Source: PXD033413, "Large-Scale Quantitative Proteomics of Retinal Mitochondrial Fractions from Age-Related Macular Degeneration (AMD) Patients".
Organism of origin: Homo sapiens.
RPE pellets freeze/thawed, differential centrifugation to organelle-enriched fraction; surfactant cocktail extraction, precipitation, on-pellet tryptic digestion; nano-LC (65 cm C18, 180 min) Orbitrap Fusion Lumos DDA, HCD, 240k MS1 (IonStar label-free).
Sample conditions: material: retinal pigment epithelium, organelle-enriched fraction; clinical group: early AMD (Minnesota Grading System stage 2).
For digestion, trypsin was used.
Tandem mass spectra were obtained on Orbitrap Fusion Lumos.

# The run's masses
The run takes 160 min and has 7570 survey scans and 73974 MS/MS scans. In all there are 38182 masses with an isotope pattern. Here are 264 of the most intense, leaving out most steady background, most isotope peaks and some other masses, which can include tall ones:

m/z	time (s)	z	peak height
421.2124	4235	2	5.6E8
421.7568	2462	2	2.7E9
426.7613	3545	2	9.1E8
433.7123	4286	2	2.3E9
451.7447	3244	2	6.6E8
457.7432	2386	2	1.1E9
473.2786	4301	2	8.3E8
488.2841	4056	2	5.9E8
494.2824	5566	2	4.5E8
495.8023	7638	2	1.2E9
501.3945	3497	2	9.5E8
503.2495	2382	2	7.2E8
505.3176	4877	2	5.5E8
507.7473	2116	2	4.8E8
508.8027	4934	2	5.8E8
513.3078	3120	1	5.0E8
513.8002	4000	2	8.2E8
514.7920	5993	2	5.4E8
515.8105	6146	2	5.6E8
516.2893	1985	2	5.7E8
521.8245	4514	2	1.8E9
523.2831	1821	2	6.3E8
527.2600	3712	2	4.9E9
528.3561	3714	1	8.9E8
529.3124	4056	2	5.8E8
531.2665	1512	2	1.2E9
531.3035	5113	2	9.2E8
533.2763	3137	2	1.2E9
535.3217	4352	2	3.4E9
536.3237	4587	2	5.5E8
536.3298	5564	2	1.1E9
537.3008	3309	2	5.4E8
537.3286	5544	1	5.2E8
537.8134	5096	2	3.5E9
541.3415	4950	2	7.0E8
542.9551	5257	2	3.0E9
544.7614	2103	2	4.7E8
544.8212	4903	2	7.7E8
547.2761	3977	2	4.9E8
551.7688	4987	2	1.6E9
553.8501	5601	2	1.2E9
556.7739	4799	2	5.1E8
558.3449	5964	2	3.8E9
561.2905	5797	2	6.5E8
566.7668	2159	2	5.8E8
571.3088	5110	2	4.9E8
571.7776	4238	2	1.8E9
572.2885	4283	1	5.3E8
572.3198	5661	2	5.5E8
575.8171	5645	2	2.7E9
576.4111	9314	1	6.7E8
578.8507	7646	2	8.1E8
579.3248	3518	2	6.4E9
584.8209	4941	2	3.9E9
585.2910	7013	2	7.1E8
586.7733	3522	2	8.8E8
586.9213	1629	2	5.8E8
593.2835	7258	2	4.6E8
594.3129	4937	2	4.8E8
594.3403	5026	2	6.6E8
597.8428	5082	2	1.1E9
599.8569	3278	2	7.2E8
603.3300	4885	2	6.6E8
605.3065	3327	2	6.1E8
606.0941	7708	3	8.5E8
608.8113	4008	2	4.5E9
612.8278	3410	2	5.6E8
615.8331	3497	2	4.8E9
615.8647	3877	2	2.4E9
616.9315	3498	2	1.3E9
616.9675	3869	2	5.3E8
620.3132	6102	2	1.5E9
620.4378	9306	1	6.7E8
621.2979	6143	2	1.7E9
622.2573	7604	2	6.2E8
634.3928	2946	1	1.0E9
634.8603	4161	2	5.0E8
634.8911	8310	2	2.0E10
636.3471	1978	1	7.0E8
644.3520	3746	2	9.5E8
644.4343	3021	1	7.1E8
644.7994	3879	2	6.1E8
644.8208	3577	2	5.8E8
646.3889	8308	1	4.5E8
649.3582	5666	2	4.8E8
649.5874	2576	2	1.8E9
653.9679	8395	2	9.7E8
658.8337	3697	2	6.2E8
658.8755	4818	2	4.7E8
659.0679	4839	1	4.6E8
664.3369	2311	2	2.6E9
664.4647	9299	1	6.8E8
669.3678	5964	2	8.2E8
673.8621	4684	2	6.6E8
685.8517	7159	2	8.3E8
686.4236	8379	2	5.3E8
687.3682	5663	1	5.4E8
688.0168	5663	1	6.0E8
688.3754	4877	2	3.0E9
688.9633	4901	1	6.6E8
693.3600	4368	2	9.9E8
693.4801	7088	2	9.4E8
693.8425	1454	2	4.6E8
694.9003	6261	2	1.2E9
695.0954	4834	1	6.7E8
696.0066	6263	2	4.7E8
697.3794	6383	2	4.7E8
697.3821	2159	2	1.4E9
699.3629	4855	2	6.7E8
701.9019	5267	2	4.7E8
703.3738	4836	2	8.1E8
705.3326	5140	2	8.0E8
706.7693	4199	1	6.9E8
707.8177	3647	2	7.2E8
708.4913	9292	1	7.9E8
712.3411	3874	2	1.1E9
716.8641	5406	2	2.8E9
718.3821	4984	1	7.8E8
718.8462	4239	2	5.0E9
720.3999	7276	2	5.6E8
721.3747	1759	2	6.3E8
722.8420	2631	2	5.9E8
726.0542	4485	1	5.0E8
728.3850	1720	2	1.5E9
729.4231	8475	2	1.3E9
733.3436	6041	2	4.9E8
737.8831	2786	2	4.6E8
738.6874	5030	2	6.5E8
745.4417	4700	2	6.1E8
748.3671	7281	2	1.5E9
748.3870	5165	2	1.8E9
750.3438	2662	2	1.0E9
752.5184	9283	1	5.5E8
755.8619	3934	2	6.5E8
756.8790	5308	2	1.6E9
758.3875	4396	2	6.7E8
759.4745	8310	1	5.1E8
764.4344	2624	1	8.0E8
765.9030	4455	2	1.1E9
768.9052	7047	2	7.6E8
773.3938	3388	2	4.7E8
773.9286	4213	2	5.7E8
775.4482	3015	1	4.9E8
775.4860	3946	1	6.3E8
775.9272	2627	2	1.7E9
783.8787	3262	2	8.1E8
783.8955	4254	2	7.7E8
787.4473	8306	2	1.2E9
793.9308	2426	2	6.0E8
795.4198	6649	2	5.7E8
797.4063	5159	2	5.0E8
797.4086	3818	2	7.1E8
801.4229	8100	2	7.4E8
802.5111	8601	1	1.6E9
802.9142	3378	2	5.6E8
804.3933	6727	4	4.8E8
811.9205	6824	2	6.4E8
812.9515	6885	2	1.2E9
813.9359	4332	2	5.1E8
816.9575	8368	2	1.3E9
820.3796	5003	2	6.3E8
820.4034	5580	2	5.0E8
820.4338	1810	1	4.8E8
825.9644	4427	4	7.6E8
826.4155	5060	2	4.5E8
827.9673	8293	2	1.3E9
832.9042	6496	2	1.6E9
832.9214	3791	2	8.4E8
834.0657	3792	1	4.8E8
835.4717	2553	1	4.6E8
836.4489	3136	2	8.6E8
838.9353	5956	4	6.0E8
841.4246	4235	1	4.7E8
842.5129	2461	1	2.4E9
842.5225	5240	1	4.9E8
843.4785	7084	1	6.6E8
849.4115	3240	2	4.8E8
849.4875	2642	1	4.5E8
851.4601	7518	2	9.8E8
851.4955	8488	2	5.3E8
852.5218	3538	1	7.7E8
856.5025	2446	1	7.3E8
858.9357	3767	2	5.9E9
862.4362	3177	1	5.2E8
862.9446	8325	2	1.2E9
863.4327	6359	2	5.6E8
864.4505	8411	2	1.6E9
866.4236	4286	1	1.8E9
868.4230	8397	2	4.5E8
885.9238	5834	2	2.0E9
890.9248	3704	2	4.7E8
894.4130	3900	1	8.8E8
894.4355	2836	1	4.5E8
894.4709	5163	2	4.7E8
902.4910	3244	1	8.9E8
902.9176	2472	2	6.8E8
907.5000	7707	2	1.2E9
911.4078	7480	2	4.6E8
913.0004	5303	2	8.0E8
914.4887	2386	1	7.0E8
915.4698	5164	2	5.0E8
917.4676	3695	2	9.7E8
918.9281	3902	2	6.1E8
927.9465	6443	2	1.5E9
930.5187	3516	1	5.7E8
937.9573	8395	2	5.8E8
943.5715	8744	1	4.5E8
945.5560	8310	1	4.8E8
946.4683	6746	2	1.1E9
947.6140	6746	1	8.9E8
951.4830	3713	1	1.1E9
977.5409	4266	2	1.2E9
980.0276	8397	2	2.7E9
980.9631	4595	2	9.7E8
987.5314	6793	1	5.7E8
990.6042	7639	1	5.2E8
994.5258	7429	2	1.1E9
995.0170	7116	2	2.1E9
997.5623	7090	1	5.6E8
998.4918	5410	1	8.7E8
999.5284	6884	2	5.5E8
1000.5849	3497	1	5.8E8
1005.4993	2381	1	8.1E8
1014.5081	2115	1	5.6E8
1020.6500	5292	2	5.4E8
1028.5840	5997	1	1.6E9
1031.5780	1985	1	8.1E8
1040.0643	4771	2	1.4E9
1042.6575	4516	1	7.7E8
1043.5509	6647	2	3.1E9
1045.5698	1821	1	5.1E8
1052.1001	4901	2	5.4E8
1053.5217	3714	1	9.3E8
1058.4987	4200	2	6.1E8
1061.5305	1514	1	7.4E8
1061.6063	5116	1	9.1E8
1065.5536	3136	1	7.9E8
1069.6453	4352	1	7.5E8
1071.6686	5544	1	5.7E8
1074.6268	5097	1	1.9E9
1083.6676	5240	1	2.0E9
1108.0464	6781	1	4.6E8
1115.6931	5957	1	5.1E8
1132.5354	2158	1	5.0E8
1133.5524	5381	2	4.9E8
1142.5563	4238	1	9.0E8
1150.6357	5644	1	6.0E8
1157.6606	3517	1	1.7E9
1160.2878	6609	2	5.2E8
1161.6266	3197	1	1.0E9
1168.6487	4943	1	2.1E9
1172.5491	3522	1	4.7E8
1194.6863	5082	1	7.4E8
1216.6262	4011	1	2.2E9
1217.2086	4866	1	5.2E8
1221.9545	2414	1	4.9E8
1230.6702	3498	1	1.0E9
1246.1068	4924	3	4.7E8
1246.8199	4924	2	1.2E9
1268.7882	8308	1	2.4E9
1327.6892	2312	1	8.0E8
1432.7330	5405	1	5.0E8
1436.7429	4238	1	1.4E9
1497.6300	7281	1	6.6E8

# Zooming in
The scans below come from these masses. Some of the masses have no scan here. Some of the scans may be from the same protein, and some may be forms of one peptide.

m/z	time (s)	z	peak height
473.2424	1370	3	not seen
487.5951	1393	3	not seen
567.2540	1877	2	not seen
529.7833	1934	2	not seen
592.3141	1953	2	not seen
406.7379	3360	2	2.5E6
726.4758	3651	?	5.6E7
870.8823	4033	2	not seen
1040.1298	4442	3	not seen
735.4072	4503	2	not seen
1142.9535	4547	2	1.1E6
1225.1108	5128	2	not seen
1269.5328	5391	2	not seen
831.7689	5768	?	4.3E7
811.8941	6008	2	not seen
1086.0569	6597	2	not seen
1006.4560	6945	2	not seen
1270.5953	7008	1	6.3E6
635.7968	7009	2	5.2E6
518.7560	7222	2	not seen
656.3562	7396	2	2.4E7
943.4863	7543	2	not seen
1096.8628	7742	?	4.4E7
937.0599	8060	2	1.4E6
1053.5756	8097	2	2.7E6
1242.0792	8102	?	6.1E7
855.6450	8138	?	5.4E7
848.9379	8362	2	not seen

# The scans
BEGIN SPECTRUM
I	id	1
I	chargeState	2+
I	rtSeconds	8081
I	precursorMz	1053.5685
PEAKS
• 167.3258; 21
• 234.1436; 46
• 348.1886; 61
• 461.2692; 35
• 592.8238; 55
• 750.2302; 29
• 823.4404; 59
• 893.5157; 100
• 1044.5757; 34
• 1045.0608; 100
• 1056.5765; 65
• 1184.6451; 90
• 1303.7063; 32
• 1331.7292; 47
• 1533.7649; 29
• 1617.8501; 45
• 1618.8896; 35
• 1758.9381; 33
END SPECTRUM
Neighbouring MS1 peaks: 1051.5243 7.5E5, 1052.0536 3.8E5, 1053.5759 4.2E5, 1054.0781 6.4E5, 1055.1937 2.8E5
Leading candidate: RPVVEQALYQFSNLLNSK (90%)
Source protein: Plexin-B2 (PLXNB2, O15031)
Fragment matches: 234.1436 y2; 348.1886 y3; 461.2692 y4; 893.5157 b8; 1056.5765 b9; 1184.6451 b10; 592.8238 b10++; 1331.7292 b11; 823.4404 b14++; 1758.9381 b15; 1303.7063 a11; 1044.5757 parent-H2O++; 1045.0608 parent-NH3++

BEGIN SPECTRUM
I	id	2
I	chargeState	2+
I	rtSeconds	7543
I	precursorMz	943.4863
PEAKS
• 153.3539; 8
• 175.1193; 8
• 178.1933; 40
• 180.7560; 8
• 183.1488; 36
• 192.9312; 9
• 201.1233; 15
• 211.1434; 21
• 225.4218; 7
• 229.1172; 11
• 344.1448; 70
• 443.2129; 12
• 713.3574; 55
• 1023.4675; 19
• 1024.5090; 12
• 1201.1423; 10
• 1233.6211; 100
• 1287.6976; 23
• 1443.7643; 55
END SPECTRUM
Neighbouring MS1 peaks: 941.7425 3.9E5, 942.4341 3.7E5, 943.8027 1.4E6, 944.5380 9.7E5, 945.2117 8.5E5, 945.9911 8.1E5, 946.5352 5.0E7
Leading candidate: VEDVPIPIYFPPESQR (90%)
Source protein: Large ribosomal subunit protein bL28m (MRPL28, Q13084)
Fragment matches: 175.1193 y1; 713.3574 y6; 1233.6211 y10; 1443.7643 y12; 229.1172 b2; 344.1448 b3; 443.2129 b4; 201.1233 a2; 183.1488 internal PI-CO; 211.1434 internal PI

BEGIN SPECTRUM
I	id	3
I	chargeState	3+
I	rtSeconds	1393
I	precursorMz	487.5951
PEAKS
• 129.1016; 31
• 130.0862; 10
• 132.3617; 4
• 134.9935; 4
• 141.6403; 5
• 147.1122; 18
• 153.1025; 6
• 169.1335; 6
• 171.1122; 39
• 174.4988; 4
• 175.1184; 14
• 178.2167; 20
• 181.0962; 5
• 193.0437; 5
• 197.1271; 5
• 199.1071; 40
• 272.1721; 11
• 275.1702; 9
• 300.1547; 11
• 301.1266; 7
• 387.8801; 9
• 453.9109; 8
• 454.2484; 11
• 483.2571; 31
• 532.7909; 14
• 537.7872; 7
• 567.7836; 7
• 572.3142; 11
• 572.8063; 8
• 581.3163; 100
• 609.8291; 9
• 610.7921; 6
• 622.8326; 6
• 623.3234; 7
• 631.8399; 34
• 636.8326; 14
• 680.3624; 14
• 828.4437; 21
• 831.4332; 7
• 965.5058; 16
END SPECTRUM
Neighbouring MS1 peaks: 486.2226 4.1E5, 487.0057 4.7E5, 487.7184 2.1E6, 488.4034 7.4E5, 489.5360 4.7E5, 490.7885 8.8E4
Leading candidate: TPTPVHYRPHGAK (99%)
Source protein: Large ribosomal subunit protein bL28m (MRPL28, Q13084)
Fragment matches: 147.1122 y1; 275.1702 y3; 828.4437 y7; 965.5058 y8; 483.2571 y8++; 532.7909 y9++; 581.3163 y10++; 387.8801 y10+++; 631.8399 y11++; 680.3624 y12++; 453.9109 y12+++; 199.1071 b2; 300.1547 b3; 129.1016 y1-H2O; 130.0862 y1-NH3; 572.8063 y10-NH3++; 622.8326 y11-H2O++; 623.3234 y11-NH3++; 181.0962 b2-H2O; 171.1122 a2; 169.1335 internal PV-CO; 197.1271 internal PV; 301.1266 internal HY; 454.2484 y12+++ isotope

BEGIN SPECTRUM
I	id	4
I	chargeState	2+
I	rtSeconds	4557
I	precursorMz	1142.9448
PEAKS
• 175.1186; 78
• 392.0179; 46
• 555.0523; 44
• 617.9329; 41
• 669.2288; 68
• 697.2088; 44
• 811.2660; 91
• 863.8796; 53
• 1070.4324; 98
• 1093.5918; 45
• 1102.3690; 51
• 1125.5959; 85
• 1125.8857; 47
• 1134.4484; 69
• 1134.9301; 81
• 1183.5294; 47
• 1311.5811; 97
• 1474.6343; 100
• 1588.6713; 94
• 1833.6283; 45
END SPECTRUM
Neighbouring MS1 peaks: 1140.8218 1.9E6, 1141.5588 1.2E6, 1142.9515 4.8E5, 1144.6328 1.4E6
Leading candidate: C(cam)Q(-nh3)QC(cam)HNYQLC(cam)QNC(cam)FWR (20%) or C(cam)QQ(-nh3)C(cam)HNYQLC(cam)QNC(cam)FWR (20%) or none of these (60%)
These differ only in where the modification sits.
Source protein: Dystrobrevin beta (DTNB, O60941), if the peptide is right
Fragment matches, assuming the first: 175.1186 y1; 1070.4324 y7; 1183.5294 y8; 1311.5811 y9; 1474.6343 y10; 1588.6713 y11; 697.2088 b5; 811.2660 b6; 1102.3690 b8; 1134.4484 parent-NH3++

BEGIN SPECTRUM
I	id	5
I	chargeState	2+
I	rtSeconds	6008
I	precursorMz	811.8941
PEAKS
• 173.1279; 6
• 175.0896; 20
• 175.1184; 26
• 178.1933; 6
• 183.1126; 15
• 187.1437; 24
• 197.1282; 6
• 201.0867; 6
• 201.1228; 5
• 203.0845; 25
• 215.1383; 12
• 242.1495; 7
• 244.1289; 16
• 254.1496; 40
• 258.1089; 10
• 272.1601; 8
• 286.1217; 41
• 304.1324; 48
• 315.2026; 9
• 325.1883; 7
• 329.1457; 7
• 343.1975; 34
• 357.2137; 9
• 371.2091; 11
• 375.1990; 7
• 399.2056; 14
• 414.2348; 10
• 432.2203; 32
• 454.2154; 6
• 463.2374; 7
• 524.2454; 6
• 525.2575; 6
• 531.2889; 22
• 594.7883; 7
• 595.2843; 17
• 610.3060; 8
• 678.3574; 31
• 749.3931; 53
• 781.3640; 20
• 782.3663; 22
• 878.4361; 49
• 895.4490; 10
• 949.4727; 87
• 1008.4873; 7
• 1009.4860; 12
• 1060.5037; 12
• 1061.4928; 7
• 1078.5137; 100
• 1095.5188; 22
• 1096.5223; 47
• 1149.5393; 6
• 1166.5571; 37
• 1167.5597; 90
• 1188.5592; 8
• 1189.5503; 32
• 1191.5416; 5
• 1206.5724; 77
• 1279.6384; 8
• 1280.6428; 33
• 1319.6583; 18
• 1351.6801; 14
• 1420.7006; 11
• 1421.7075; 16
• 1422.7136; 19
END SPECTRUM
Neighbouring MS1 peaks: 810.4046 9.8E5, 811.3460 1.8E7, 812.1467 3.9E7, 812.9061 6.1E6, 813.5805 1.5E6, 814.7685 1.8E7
Leading candidate: AMTLQEAEAFVGAER (99%)
Source protein: Plexin-B2 (PLXNB2, O15031)
Fragment matches: 175.1184 y1; 375.1990 y3; 432.2203 y4; 531.2889 y5; 678.3574 y6; 749.3931 y7; 878.4361 y8; 949.4727 y9; 1078.5137 y10; 1206.5724 y11; 1319.6583 y12; 1420.7006 y13; 203.0845 b2; 304.1324 b3; 1060.5037 y10-H2O; 1061.4928 y10-NH3; 1188.5592 y11-H2O; 1189.5503 y11-NH3; 594.7883 y11-H2O++; 286.1217 b3-H2O; 399.2056 b4-H2O; 175.0896 a2; 187.1437 internal TL-CO; 197.1282 internal TL-H2O; 201.0867 internal EA; 215.1383 internal TL; 242.1495 internal LQ; 258.1089 internal QE; 329.1457 internal QEA
Apparently also in the isolation window: VTAAIASNIWAAYDR, 2+, precursor 811.42. Ions: 201.1228 b2; 272.1601 b3; 343.1975 b4; 524.2454 y4; 595.2843 y5; 781.3640 y6; 1008.4873 y8; 1095.5188 y9; 1166.5571 y10; 1279.6384 y11; 1421.7075 y13

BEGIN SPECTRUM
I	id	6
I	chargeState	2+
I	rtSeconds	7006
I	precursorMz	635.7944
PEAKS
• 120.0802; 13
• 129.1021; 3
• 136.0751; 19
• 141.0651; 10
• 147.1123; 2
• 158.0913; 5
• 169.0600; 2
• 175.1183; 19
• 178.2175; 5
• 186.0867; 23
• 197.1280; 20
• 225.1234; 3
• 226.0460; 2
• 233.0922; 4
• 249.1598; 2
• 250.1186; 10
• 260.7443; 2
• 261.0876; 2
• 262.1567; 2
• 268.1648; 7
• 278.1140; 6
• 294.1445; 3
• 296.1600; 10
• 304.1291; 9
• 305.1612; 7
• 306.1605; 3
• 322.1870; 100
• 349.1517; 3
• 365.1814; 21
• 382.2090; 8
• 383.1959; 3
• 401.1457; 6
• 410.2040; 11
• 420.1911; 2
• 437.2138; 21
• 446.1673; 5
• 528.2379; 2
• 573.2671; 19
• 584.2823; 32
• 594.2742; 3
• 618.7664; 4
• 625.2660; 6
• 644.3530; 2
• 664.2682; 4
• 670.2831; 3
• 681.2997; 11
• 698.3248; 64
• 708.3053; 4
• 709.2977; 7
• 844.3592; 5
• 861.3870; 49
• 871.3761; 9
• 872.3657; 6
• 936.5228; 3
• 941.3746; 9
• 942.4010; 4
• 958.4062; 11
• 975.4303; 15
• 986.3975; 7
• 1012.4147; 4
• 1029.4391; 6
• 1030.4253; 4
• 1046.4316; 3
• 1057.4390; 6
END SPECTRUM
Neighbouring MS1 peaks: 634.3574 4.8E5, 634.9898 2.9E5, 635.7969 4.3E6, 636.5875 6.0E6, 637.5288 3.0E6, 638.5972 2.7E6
Leading candidate: (pyro)-QLANYNFDFR (99%)
Source protein: Phosphatidylserine lipase ABHD16A (ABHD16A, O95870)
Fragment matches: 175.1183 y1; 322.1870 y2; 437.2138 y3; 584.2823 y4; 698.3248 y5; 861.3870 y6; 975.4303 y7; 225.1234 b2; 296.1600 b3; 410.2040 b4; 573.2671 b5; 158.0913 y1-NH3; 305.1612 y2-NH3; 420.1911 y3-NH3; 681.2997 y5-NH3; 844.3592 y6-NH3; 958.4062 y7-NH3; 1029.4391 y8-NH3; 670.2831 b6-NH3; 197.1280 a2; 268.1648 a3; 382.2090 a4; 186.0867 internal AN; 250.1186 internal NY-CO; 278.1140 internal NY; 349.1517 internal ANY; 120.0802 Imm-F; 136.0751 Imm-Y

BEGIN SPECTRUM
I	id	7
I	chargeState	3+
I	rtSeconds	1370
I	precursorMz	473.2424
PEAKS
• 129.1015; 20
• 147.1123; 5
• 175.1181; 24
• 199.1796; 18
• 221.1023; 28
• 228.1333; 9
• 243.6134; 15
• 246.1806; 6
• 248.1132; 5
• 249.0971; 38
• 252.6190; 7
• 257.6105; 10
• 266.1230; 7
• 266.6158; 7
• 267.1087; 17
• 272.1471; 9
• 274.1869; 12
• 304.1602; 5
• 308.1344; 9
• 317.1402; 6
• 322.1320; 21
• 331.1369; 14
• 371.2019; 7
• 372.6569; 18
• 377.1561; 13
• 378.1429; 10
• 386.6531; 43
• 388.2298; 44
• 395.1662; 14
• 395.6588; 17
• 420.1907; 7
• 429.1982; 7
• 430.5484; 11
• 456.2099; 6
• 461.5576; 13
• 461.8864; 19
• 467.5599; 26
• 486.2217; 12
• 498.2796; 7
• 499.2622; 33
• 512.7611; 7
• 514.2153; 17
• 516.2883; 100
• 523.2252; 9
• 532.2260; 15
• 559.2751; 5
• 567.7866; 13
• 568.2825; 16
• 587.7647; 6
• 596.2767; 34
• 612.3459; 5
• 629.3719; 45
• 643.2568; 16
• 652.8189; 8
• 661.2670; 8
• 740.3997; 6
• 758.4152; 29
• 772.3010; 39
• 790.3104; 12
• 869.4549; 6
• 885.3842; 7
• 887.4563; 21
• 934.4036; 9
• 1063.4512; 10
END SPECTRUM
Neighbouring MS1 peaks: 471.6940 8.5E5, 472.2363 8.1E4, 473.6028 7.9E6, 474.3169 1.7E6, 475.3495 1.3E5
Leading candidate: LLKEEEDEKER (99%)
Source protein: Microfibrillar-associated protein 3-like (MFAP3L, O75121)
Fragment matches: 175.1181 y1; 304.1602 y2; 934.4036 y7; 1063.4512 y8; 532.2260 y8++; 596.2767 y9++; 652.8189 y10++; 272.1471 y4-H2O++; 523.2252 y8-H2O++; 587.7647 y9-NH3++; 199.1796 a2; 467.5599 parent-NH3+++
Apparently also in the isolation window: EHQHEEIQNVR, 3+, precursor 473.56. Ions: 267.1087 b2; 274.1869 y2; 388.2298 y3; 395.1662 b3; 516.2883 y4; 629.3719 y5; 661.2670 b5; 758.4152 y6; 790.3104 b6; 887.4563 y7

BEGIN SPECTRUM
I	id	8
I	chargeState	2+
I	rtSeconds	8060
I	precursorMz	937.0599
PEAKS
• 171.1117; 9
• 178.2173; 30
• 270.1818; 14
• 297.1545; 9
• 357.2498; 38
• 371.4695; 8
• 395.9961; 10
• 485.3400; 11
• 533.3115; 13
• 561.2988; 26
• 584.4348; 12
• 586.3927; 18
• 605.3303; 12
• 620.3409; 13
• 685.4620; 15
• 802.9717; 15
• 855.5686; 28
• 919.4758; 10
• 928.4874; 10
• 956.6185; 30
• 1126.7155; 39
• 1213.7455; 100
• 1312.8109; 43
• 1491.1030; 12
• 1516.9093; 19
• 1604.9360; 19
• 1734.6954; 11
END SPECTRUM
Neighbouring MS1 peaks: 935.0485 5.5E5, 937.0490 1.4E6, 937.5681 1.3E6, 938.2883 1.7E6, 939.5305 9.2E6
Leading candidate: GLVSGFVSGITGIVTKPIK (99%)
Source protein: Intermembrane lipid transfer protein VPS13A (VPS13A, Q96RL7)
Fragment matches: 357.2498 y3; 485.3400 y4; 586.3927 y5; 685.4620 y6; 855.5686 y8; 956.6185 y9; 1126.7155 y11; 1213.7455 y12; 1312.8109 y13; 1516.9093 y15; 171.1117 b2; 270.1818 b3; 561.2988 b6; 533.3115 a6

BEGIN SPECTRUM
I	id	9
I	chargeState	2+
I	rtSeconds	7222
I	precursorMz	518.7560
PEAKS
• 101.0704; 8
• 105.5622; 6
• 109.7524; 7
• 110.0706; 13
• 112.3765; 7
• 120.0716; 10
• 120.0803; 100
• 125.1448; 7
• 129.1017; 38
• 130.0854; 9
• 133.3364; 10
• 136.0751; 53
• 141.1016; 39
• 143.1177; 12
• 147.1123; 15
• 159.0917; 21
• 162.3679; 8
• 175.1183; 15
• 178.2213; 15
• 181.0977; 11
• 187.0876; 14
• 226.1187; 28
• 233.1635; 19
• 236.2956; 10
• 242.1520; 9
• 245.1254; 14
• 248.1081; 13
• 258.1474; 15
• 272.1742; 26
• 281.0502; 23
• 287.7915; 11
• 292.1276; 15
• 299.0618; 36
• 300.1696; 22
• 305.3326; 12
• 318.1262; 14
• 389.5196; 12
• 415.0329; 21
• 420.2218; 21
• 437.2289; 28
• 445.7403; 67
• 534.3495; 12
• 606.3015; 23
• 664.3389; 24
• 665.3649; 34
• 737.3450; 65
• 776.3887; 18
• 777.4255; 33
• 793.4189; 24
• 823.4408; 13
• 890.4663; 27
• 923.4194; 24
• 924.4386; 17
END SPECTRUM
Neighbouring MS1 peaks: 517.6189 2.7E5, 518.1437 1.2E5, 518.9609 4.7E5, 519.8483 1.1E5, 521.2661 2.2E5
Leading candidate: LWMWSWK (98%)
Source protein: Intermembrane lipid transfer protein VPS13A (VPS13A, Q96RL7)
Fragment matches: 147.1123 y1; 420.2218 y3; 606.3015 y4; 737.3450 y5; 923.4194 y6; 300.1696 b2; 129.1017 y1-H2O; 130.0854 y1-NH3; 272.1742 a2; 159.0917 Imm-W

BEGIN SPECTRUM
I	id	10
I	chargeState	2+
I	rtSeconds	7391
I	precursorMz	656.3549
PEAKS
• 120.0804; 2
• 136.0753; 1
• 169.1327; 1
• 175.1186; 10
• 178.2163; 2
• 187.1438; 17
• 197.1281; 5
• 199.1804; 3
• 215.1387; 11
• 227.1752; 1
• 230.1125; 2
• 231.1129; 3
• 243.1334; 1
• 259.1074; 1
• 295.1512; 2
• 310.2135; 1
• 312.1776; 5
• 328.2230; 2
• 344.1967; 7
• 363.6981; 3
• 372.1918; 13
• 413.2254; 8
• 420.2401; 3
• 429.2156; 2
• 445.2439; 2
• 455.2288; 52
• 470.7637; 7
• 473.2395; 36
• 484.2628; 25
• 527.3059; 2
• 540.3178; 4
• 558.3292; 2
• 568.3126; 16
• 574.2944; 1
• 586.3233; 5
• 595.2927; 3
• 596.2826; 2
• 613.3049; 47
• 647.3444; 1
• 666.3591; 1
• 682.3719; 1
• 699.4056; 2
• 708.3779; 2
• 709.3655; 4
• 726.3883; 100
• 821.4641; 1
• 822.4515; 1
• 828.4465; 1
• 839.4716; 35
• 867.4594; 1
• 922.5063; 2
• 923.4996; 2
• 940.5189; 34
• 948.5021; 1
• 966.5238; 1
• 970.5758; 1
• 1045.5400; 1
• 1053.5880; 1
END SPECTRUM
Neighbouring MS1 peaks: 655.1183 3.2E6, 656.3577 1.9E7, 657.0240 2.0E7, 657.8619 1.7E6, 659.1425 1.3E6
Leading candidate: (pyro)-QFITILEATHR (99%)
Source protein: Phosphatidylserine lipase ABHD16A (ABHD16A, O95870)
Fragment matches: 175.1186 y1; 312.1776 y2; 413.2254 y3; 484.2628 y4; 613.3049 y5; 726.3883 y6; 363.6981 y6++; 839.4716 y7; 420.2401 y7++; 940.5189 y8; 470.7637 y8++; 527.3059 y9++; 259.1074 b2; 372.1918 b3; 473.2395 b4; 586.3233 b5; 699.4056 b6; 828.4465 b7; 295.1512 y2-NH3; 595.2927 y5-H2O; 596.2826 y5-NH3; 708.3779 y6-H2O; 709.3655 y6-NH3; 821.4641 y7-H2O; 822.4515 y7-NH3; 922.5063 y8-H2O; 923.4996 y8-NH3; 455.2288 b4-H2O; 568.3126 b5-H2O; 231.1129 a2; 344.1967 a3; 445.2439 a4; 558.3292 a5; 647.3444 parent-H2O++; 187.1438 internal IT-CO; 197.1281 internal IT-H2O; 199.1804 internal IL-CO; 215.1387 internal IT; 227.1752 internal IL; 243.1334 internal LE; 310.2135 internal ITI-H2O; 328.2230 internal ITI; 120.0804 Imm-F

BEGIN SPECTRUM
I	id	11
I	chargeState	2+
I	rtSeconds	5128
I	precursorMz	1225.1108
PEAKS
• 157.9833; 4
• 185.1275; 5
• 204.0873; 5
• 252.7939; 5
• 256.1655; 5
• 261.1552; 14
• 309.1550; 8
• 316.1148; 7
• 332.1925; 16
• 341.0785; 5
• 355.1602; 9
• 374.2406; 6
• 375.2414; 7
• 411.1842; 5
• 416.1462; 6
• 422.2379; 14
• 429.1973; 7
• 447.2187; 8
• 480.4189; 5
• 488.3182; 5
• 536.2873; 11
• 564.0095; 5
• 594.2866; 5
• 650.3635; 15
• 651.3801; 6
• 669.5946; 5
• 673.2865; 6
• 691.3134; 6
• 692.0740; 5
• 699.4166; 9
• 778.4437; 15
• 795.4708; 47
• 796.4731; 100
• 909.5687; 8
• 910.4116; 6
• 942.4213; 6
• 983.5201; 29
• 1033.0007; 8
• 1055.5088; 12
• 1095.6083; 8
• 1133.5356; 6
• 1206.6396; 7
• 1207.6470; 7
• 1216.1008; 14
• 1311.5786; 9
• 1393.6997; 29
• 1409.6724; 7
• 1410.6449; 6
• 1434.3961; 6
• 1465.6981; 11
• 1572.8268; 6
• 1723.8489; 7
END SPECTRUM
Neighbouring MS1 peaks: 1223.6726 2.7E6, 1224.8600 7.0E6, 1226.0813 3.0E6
Leading candidate: LAAEAGNVTRPPTDLSFNFDANK as its M+1 isotope (90%)
Source protein: Dystrobrevin beta (DTNB, O60941)
Fragment matches: 261.1552 y2; 332.1925 y3; 447.2187 y4; 594.2866 y5; 942.4213 y8; 1055.5088 y9; 1465.6981 y13; 185.1275 b2; 256.1655 b3; 983.5201 b10; 1393.6997 b14; 691.3134 y6-NH3; 1723.8489 b17-NH3; 1216.1008 parent-NH3++; 411.1842 internal PPTD

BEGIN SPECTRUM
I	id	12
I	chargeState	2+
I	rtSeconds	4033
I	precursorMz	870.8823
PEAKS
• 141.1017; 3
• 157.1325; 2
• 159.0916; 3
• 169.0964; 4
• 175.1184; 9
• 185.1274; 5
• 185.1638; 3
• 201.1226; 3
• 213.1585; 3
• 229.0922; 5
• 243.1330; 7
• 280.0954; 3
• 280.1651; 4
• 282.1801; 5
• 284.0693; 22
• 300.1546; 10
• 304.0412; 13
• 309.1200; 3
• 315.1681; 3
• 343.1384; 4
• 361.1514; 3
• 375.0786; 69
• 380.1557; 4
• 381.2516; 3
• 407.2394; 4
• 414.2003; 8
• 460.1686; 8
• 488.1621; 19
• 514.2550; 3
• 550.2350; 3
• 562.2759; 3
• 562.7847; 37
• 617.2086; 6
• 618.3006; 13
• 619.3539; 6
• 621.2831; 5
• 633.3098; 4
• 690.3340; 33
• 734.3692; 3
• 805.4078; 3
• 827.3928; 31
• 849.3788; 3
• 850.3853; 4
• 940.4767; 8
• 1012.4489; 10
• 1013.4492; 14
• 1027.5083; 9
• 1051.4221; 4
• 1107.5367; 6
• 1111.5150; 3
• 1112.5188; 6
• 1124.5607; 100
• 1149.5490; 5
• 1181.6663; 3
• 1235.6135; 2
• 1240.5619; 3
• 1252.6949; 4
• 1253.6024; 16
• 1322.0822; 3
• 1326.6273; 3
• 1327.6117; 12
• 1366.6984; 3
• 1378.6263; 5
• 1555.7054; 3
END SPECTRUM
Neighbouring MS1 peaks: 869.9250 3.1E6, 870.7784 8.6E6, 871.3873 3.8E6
Leading candidate: C(pyrocam)C(cam)ALEPSLHGAC(cam)NIR (90%)
Source protein: D-aspartate oxidase (DDO, Q99489)
Fragment matches: 175.1184 y1; 562.2759 y4; 633.3098 y5; 690.3340 y6; 827.3928 y7; 414.2003 y7++; 940.4767 y8; 1027.5083 y9; 514.2550 y9++; 1124.5607 y10; 562.7847 y10++; 1253.6024 y11; 1366.6984 y12; 304.0412 b2; 375.0786 b3; 488.1621 b4; 617.2086 b5; 1051.4221 b9; 1107.5367 y10-NH3; 618.3006 y11-H2O++; 460.1686 a4; 157.1325 internal AL-CO; 185.1274 internal AL; 201.1226 internal SL; 243.1330 internal LE

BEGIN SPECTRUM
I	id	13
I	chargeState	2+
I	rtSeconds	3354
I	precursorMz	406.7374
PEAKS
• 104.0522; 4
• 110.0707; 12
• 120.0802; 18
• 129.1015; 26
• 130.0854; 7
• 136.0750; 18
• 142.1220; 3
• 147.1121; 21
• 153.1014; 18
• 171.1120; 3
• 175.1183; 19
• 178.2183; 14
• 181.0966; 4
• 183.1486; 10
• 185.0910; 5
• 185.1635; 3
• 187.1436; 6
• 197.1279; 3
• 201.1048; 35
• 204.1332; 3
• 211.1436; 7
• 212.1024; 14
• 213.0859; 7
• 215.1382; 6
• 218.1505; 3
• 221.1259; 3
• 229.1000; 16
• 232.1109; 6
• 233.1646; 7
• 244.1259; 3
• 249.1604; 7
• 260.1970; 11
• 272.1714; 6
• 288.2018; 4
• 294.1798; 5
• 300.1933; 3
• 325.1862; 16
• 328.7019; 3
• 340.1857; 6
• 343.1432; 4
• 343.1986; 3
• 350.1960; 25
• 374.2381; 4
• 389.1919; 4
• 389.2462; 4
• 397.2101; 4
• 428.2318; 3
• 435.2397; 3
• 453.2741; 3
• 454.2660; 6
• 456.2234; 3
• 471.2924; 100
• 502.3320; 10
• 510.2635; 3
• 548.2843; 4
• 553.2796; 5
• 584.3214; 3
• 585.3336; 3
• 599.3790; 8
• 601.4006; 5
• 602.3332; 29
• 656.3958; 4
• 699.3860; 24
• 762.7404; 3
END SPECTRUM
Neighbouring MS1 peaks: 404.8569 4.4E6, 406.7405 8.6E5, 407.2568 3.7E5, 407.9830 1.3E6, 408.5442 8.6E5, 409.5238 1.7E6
Leading candidate: LPMPNLK (99%)
Source protein: Methanethiol oxidase (SELENBP1, Q13228)
Fragment matches: 147.1121 y1; 260.1970 y2; 374.2381 y3; 471.2924 y4; 602.3332 y5; 699.3860 y6; 350.1960 y6++; 211.1436 b2; 553.2796 b5; 129.1015 y1-H2O; 130.0854 y1-NH3; 454.2660 y4-NH3; 183.1486 a2; 325.1862 internal PNL; 343.1432 internal MPN; 456.2234 internal MPNL; 104.0522 Imm-M

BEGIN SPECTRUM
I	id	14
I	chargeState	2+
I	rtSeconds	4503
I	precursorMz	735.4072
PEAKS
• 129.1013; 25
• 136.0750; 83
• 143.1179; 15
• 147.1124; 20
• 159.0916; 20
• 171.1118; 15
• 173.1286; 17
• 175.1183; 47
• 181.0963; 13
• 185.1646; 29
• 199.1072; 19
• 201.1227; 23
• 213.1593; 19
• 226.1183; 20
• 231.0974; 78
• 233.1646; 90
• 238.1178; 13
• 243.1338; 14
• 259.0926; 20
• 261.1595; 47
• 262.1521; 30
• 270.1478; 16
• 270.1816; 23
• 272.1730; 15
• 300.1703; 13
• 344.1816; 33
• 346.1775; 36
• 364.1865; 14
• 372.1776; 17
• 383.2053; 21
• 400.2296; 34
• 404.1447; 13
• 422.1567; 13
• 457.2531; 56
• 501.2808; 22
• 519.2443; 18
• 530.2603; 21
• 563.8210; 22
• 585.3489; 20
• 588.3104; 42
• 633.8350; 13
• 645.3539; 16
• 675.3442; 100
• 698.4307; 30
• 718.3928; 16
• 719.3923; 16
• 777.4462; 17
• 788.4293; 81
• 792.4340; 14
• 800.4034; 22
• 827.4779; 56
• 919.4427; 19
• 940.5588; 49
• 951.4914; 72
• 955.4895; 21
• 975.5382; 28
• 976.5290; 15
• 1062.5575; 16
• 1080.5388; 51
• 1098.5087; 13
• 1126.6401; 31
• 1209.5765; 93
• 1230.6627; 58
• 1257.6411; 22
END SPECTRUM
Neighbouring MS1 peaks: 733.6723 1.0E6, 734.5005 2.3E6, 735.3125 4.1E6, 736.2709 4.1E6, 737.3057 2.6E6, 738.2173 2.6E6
Leading candidate: TEIWLELKPQGR (99%)
Source protein: Protein kinase C theta type (PRKCQ, Q04759)
Fragment matches: 175.1183 y1; 457.2531 y4; 585.3489 y5; 698.4307 y6; 827.4779 y7; 940.5588 y8; 1126.6401 y9; 563.8210 y9++; 231.0974 b2; 344.1816 b3; 530.2603 b4; 159.0916 Imm-W
Apparently also in the isolation window: FLEEYLSSTPQR, 2+, precursor 735.36. Ions: 261.1595 b2; 400.2296 y3; 501.2808 y4; 519.2443 b4; 588.3104 y5; 675.3442 y6; 788.4293 y7; 951.4914 y8; 1080.5388 y9; 1209.5765 y10

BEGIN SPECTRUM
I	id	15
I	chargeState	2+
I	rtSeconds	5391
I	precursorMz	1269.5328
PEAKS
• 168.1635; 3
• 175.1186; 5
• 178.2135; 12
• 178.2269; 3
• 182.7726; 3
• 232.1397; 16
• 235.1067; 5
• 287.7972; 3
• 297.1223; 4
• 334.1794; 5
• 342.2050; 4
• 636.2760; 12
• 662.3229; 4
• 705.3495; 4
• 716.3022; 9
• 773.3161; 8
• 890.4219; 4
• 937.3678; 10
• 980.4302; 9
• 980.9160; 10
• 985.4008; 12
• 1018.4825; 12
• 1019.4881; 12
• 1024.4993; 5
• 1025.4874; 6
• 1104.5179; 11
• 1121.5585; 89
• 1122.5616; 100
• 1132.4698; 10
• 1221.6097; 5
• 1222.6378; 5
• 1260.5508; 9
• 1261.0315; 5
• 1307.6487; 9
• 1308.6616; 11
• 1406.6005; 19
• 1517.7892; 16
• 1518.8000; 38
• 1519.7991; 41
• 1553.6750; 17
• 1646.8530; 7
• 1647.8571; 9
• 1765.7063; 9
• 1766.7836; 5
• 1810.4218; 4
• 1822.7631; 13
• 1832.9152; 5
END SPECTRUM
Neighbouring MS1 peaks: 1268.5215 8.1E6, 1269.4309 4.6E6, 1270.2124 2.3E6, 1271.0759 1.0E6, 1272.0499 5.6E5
Leading candidate: SYQAEHGPDFPWSVGEDMSADGR (90%)
Source protein: Phosphatidylserine lipase ABHD16A (ABHD16A, O95870)
Fragment matches: 175.1186 y1; 232.1397 y2; 636.2760 y6; 937.3678 y9; 1406.6005 y13; 1553.6750 y14; 1822.7631 y17; 980.4302 y18++; 716.3022 b6; 773.3161 b7; 985.4008 b9; 1132.4698 b10; 1261.0315 parent-NH3++

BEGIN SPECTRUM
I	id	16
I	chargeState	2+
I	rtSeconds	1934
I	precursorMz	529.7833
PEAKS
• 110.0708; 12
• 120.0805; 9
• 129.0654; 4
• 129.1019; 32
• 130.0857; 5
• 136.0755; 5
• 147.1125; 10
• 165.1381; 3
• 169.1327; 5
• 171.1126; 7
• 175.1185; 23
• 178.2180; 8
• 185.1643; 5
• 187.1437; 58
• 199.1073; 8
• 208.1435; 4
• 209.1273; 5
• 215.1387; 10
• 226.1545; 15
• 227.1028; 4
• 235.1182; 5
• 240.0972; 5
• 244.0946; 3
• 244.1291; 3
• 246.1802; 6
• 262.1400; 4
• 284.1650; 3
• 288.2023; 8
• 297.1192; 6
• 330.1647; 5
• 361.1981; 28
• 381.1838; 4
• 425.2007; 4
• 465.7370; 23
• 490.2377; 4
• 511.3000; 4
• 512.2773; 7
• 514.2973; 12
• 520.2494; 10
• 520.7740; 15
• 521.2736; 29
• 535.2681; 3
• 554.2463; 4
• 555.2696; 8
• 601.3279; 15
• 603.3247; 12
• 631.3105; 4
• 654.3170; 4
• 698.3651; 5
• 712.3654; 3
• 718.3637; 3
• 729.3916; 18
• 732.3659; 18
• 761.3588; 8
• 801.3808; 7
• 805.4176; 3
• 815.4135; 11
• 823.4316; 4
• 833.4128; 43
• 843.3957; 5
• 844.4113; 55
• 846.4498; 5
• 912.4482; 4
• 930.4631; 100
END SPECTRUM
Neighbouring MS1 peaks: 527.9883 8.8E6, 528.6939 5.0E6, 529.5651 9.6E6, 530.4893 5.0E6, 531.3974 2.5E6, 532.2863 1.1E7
Leading candidate: KPTEIEWR (99%)
Source protein: Large ribosomal subunit protein uL24m (MRPL24, Q96A35)
Fragment matches: 175.1185 y1; 361.1981 y2; 490.2377 y3; 603.3247 y4; 732.3659 y5; 833.4128 y6; 930.4631 y7; 465.7370 y7++; 226.1545 b2; 698.3651 b6; 912.4482 y7-H2O; 208.1435 b2-H2O; 209.1273 b2-NH3; 520.7740 parent-H2O++; 521.2736 parent-NH3++; 171.1126 internal PT-CO; 199.1073 internal PT

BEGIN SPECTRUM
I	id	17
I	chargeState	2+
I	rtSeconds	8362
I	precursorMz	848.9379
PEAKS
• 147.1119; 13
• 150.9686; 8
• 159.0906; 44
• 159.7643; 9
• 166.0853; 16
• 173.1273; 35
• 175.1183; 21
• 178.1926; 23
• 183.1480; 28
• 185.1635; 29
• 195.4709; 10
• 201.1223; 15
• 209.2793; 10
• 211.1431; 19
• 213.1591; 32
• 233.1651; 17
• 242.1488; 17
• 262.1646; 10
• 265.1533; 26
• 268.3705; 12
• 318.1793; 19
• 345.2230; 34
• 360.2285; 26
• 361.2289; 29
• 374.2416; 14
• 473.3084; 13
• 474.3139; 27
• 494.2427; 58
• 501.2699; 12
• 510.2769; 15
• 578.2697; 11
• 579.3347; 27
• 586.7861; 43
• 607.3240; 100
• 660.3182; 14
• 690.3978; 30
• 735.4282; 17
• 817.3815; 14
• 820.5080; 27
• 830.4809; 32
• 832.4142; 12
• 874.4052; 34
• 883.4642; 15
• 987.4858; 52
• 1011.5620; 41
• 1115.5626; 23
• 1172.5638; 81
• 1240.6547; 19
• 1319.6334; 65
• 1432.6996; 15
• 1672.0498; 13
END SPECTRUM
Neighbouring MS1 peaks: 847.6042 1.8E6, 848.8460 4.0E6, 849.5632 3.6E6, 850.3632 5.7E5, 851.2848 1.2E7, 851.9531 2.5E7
Leading candidate: KLADQC(cam)TGLQGFLVF (99%)
Source protein: Tubulin alpha-1B chain (TUBA1B, P68363) (or a close relative)
Fragment matches: 166.0853 y1; 265.1533 y2; 817.3815 b7; 874.4052 b8; 987.4858 b9; 494.2427 b9++; 1172.5638 b11; 586.7861 b11++; 1319.6334 b12; 660.3182 b12++; 360.2285 y3-H2O; 578.2697 b11-NH3++; 318.1793 internal GFL

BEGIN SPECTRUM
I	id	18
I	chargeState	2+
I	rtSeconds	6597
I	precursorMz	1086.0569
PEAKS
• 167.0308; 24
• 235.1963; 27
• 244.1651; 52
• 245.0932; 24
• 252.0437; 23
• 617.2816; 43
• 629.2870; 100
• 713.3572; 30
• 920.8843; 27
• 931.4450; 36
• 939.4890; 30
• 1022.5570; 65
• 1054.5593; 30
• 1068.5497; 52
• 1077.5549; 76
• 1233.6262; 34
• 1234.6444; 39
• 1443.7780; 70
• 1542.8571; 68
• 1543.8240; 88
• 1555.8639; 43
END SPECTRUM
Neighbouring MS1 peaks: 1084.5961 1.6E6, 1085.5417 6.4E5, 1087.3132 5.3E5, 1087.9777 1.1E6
Against scan 2, this peptide measures about 285.14 Da heavier. Shared peaks include that scan's y6, y10 and y12. Shifted by that mass: scan 2's b3 to 629.2870 (b5 here).
Leading candidate: ERVEDVPIPIYFPPESQR (60%) or none of these (40%)
Source protein: Large ribosomal subunit protein bL28m (MRPL28, Q13084), if the peptide is right
Fragment matches: 713.3572 y6; 1233.6262 y10; 1443.7780 y12; 1542.8571 y13; 629.2870 b5; 1077.5549 parent-NH3++

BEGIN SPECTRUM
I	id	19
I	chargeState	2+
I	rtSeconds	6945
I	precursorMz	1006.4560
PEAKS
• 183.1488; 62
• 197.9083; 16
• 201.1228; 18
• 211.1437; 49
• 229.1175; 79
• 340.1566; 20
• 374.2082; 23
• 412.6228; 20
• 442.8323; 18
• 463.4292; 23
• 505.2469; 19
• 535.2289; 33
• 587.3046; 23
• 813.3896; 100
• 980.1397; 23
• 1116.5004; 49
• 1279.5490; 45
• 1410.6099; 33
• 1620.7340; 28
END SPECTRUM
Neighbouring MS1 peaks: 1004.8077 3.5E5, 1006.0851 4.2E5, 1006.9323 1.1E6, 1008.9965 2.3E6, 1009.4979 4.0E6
Leading candidate: VEYPIMYSTDPENGHIF (90%)
Source protein: Glutathione S-transferase 3, mitochondrial (MGST3, O14880)
Fragment matches: 587.3046 y5; 813.3896 y7; 1116.5004 y10; 1279.5490 y11; 1410.6099 y12; 1620.7340 y14; 229.1175 b2; 201.1228 a2; 183.1488 internal PI-CO; 211.1437 internal PI; 374.2082 internal YPI; 505.2469 internal YPIM; 535.2289 internal PENGH

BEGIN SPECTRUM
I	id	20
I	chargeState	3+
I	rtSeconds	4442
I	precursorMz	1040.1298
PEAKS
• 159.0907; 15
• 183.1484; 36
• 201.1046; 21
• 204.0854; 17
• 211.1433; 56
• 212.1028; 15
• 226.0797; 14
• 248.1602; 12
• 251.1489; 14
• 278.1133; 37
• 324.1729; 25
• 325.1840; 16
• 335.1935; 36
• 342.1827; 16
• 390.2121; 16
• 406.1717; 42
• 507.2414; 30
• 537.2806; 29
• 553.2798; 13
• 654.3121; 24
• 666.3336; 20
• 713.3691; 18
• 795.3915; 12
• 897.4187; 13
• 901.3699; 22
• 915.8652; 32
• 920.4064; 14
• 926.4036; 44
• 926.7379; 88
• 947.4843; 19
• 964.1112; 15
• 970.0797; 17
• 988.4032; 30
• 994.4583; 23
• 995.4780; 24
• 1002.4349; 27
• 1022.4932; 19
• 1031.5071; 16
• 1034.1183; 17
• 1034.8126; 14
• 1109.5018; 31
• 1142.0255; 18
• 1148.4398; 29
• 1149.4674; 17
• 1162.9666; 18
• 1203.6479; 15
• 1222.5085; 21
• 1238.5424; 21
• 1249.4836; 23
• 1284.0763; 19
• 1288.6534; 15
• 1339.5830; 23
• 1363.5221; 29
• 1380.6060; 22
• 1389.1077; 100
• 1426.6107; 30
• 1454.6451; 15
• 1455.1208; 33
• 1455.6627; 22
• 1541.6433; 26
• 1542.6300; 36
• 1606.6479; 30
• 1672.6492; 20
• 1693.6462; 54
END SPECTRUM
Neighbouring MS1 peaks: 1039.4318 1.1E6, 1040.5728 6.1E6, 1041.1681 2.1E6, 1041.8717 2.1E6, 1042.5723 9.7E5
Leading candidate: LPMPNLKDELHHSGWNTC(cam)SSC(cam)FGDSTK (99%)
Source protein: Methanethiol oxidase (SELENBP1, Q13228)
Fragment matches: 248.1602 y2; 335.1935 y3; 507.2414 y5; 654.3121 y6; 901.3699 y8; 988.4032 y9; 1148.4398 y10; 1249.4836 y11; 1363.5221 y12; 1606.6479 y14; 1693.6462 y15; 915.8652 y16++; 1162.9666 y20++; 1389.1077 y24++; 926.4036 y24+++; 1454.6451 y25++; 970.0797 y25+++; 1002.4349 y26+++; 211.1433 b2; 342.1827 b3; 553.2798 b5; 1288.6534 b11; 713.3691 b12++; 1109.5018 b19++; 1380.6060 y24-NH3++; 324.1729 b3-H2O; 183.1484 a2; 1034.1183 parent-H2O+++; 212.1028 internal PN; 251.1489 internal LH; 325.1840 internal PNL; 159.0907 Imm-W; 926.7379 y24+++ isotope

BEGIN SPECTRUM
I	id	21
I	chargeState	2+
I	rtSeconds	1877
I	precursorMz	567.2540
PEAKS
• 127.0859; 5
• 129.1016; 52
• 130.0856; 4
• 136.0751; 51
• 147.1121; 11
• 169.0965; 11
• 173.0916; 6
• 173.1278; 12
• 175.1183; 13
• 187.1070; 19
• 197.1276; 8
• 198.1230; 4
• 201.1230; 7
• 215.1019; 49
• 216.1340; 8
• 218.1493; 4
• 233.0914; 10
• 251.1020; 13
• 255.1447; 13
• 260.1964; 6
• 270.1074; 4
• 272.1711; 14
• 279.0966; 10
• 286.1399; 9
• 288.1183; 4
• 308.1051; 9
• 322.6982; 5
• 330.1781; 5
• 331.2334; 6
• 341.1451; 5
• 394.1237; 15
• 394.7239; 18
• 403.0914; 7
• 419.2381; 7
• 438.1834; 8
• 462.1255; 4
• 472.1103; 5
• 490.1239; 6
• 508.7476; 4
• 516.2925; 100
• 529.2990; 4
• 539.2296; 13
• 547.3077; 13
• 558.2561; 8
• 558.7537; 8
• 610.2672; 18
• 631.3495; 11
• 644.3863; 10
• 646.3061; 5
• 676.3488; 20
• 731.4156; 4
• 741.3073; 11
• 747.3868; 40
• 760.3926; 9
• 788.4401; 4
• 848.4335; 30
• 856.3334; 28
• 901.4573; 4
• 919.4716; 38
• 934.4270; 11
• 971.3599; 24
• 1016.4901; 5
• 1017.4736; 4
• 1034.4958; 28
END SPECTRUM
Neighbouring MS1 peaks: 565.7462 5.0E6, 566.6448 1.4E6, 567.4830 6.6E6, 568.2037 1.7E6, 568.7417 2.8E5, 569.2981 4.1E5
Leading candidate: C(pyrocam)SDGSKPFPR (70%) or none of these (30%)
Source protein: Group XIIA secretory phospholipase A2 (PLA2G12A, Q9BZM1), if the peptide is right
Fragment matches: 175.1183 y1; 272.1711 y2; 419.2381 y3; 516.2925 y4; 644.3863 y5; 322.6982 y5++; 731.4156 y6; 788.4401 y7; 394.7239 y7++; 403.0914 b4; 490.1239 b5; 255.1447 y2-NH3; 472.1103 b5-H2O; 462.1255 a5

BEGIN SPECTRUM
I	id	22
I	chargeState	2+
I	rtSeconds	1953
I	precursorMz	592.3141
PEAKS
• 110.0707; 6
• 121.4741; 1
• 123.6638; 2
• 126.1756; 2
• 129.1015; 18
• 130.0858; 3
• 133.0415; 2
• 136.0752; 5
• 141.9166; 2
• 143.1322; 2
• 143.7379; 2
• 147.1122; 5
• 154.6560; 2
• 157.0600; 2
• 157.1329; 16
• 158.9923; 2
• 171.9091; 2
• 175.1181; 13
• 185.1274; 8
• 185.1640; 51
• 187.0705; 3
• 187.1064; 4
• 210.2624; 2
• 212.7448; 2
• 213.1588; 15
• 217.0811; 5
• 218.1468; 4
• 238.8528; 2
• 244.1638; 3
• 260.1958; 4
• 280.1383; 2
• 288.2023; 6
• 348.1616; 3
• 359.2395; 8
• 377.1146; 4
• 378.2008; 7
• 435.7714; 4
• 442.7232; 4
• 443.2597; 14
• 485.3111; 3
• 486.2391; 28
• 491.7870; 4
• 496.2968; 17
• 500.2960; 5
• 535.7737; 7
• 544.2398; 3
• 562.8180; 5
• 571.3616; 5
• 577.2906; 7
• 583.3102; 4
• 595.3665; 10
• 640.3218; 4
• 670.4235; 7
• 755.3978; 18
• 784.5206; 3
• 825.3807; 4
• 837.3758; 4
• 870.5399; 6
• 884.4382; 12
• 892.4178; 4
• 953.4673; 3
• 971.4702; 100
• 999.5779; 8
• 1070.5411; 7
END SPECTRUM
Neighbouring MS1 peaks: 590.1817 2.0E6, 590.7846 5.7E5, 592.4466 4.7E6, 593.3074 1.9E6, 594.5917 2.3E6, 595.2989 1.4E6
Leading candidate: LVSEC(cam)VHALR (99%)
Source protein: D-aspartate oxidase (DDO, Q99489)
Fragment matches: 175.1181 y1; 288.2023 y2; 359.2395 y3; 496.2968 y4; 595.3665 y5; 755.3978 y6; 378.2008 y6++; 884.4382 y7; 442.7232 y7++; 971.4702 y8; 486.2391 y8++; 1070.5411 y9; 535.7737 y9++; 213.1588 b2; 953.4673 y8-H2O; 185.1640 a2; 583.3102 parent-H2O++; 157.1329 internal AL-CO; 185.1274 internal AL; 187.1064 internal VS; 217.0811 internal SE; 377.1146 internal SEC(cam); 110.0707 Imm-H; 133.0415 Imm-C(cam)

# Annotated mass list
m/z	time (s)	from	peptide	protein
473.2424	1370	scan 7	LLKEEEDEKER	MFAP3L
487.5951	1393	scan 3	TPTPVHYRPHGAK	MRPL28
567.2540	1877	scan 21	C(pyrocam)SDGSKPFPR (uncertain)	PLA2G12A, if the peptide is right
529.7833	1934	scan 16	KPTEIEWR	MRPL24
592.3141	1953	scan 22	LVSEC(cam)VHALR	DDO
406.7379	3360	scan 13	LPMPNLK	SELENBP1
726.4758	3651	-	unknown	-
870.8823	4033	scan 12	C(pyrocam)C(cam)ALEPSLHGAC(cam)NIR	DDO
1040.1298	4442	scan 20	LPMPNLKDELHHSGWNTC(cam)SSC(cam)FGDSTK	SELENBP1
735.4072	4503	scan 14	TEIWLELKPQGR	PRKCQ
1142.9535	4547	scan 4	C(cam)Q(-nh3)QC(cam)HNYQLC(cam)QNC(cam)FWR (only a guess)	DTNB, if the peptide is right
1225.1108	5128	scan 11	LAAEAGNVTRPPTDLSFNFDANK as its M+1 isotope	DTNB
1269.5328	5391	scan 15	SYQAEHGPDFPWSVGEDMSADGR	ABHD16A
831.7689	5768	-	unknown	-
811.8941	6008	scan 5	AMTLQEAEAFVGAER	PLXNB2
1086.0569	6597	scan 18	ERVEDVPIPIYFPPESQR (uncertain)	MRPL28, if the peptide is right
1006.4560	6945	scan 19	VEYPIMYSTDPENGHIF	MGST3
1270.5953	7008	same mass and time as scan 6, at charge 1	(pyro)-QLANYNFDFR	ABHD16A
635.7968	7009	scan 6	(pyro)-QLANYNFDFR	ABHD16A
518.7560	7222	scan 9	LWMWSWK	VPS13A
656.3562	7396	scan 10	(pyro)-QFITILEATHR	ABHD16A
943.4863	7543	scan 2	VEDVPIPIYFPPESQR	MRPL28
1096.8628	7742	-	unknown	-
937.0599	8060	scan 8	GLVSGFVSGITGIVTKPIK	VPS13A
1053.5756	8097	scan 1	RPVVEQALYQFSNLLNSK	PLXNB2
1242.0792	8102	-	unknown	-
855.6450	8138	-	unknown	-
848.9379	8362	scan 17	KLADQC(cam)TGLQGFLVF	TUBA1B (or a close relative)

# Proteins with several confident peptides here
- Scans 1 and 5: 2 peptides of Plexin-B2 (PLXNB2, O15031). These scans cover residues 1122-1136 and 1309-1326 of its 1838 residues.
- Scans 2 and 3: 2 peptides of Large ribosomal subunit protein bL28m (MRPL28, Q13084). These scans cover residues 37-49 and 62-77 of its 256 residues. Scan 18 may belong here too.
- Scans 6, 10 and 15: 3 peptides of Phosphatidylserine lipase ABHD16A (ABHD16A, O95870). These scans cover residues 126-136, 145-154 and 502-524 of its 558 residues.
- Scans 8 and 9: 2 peptides of Intermembrane lipid transfer protein VPS13A (VPS13A, Q96RL7). These scans cover residues 347-353 and 2966-2984 of its 3174 residues.
- Scans 12 and 22: 2 peptides of D-aspartate oxidase (DDO, Q99489). These scans cover residues 258-272 and 324-333 of its 341 residues.
- Scans 13 and 20: 2 peptides of Methanethiol oxidase (SELENBP1, Q13228). These scans cover residues 63-89 of its 472 residues.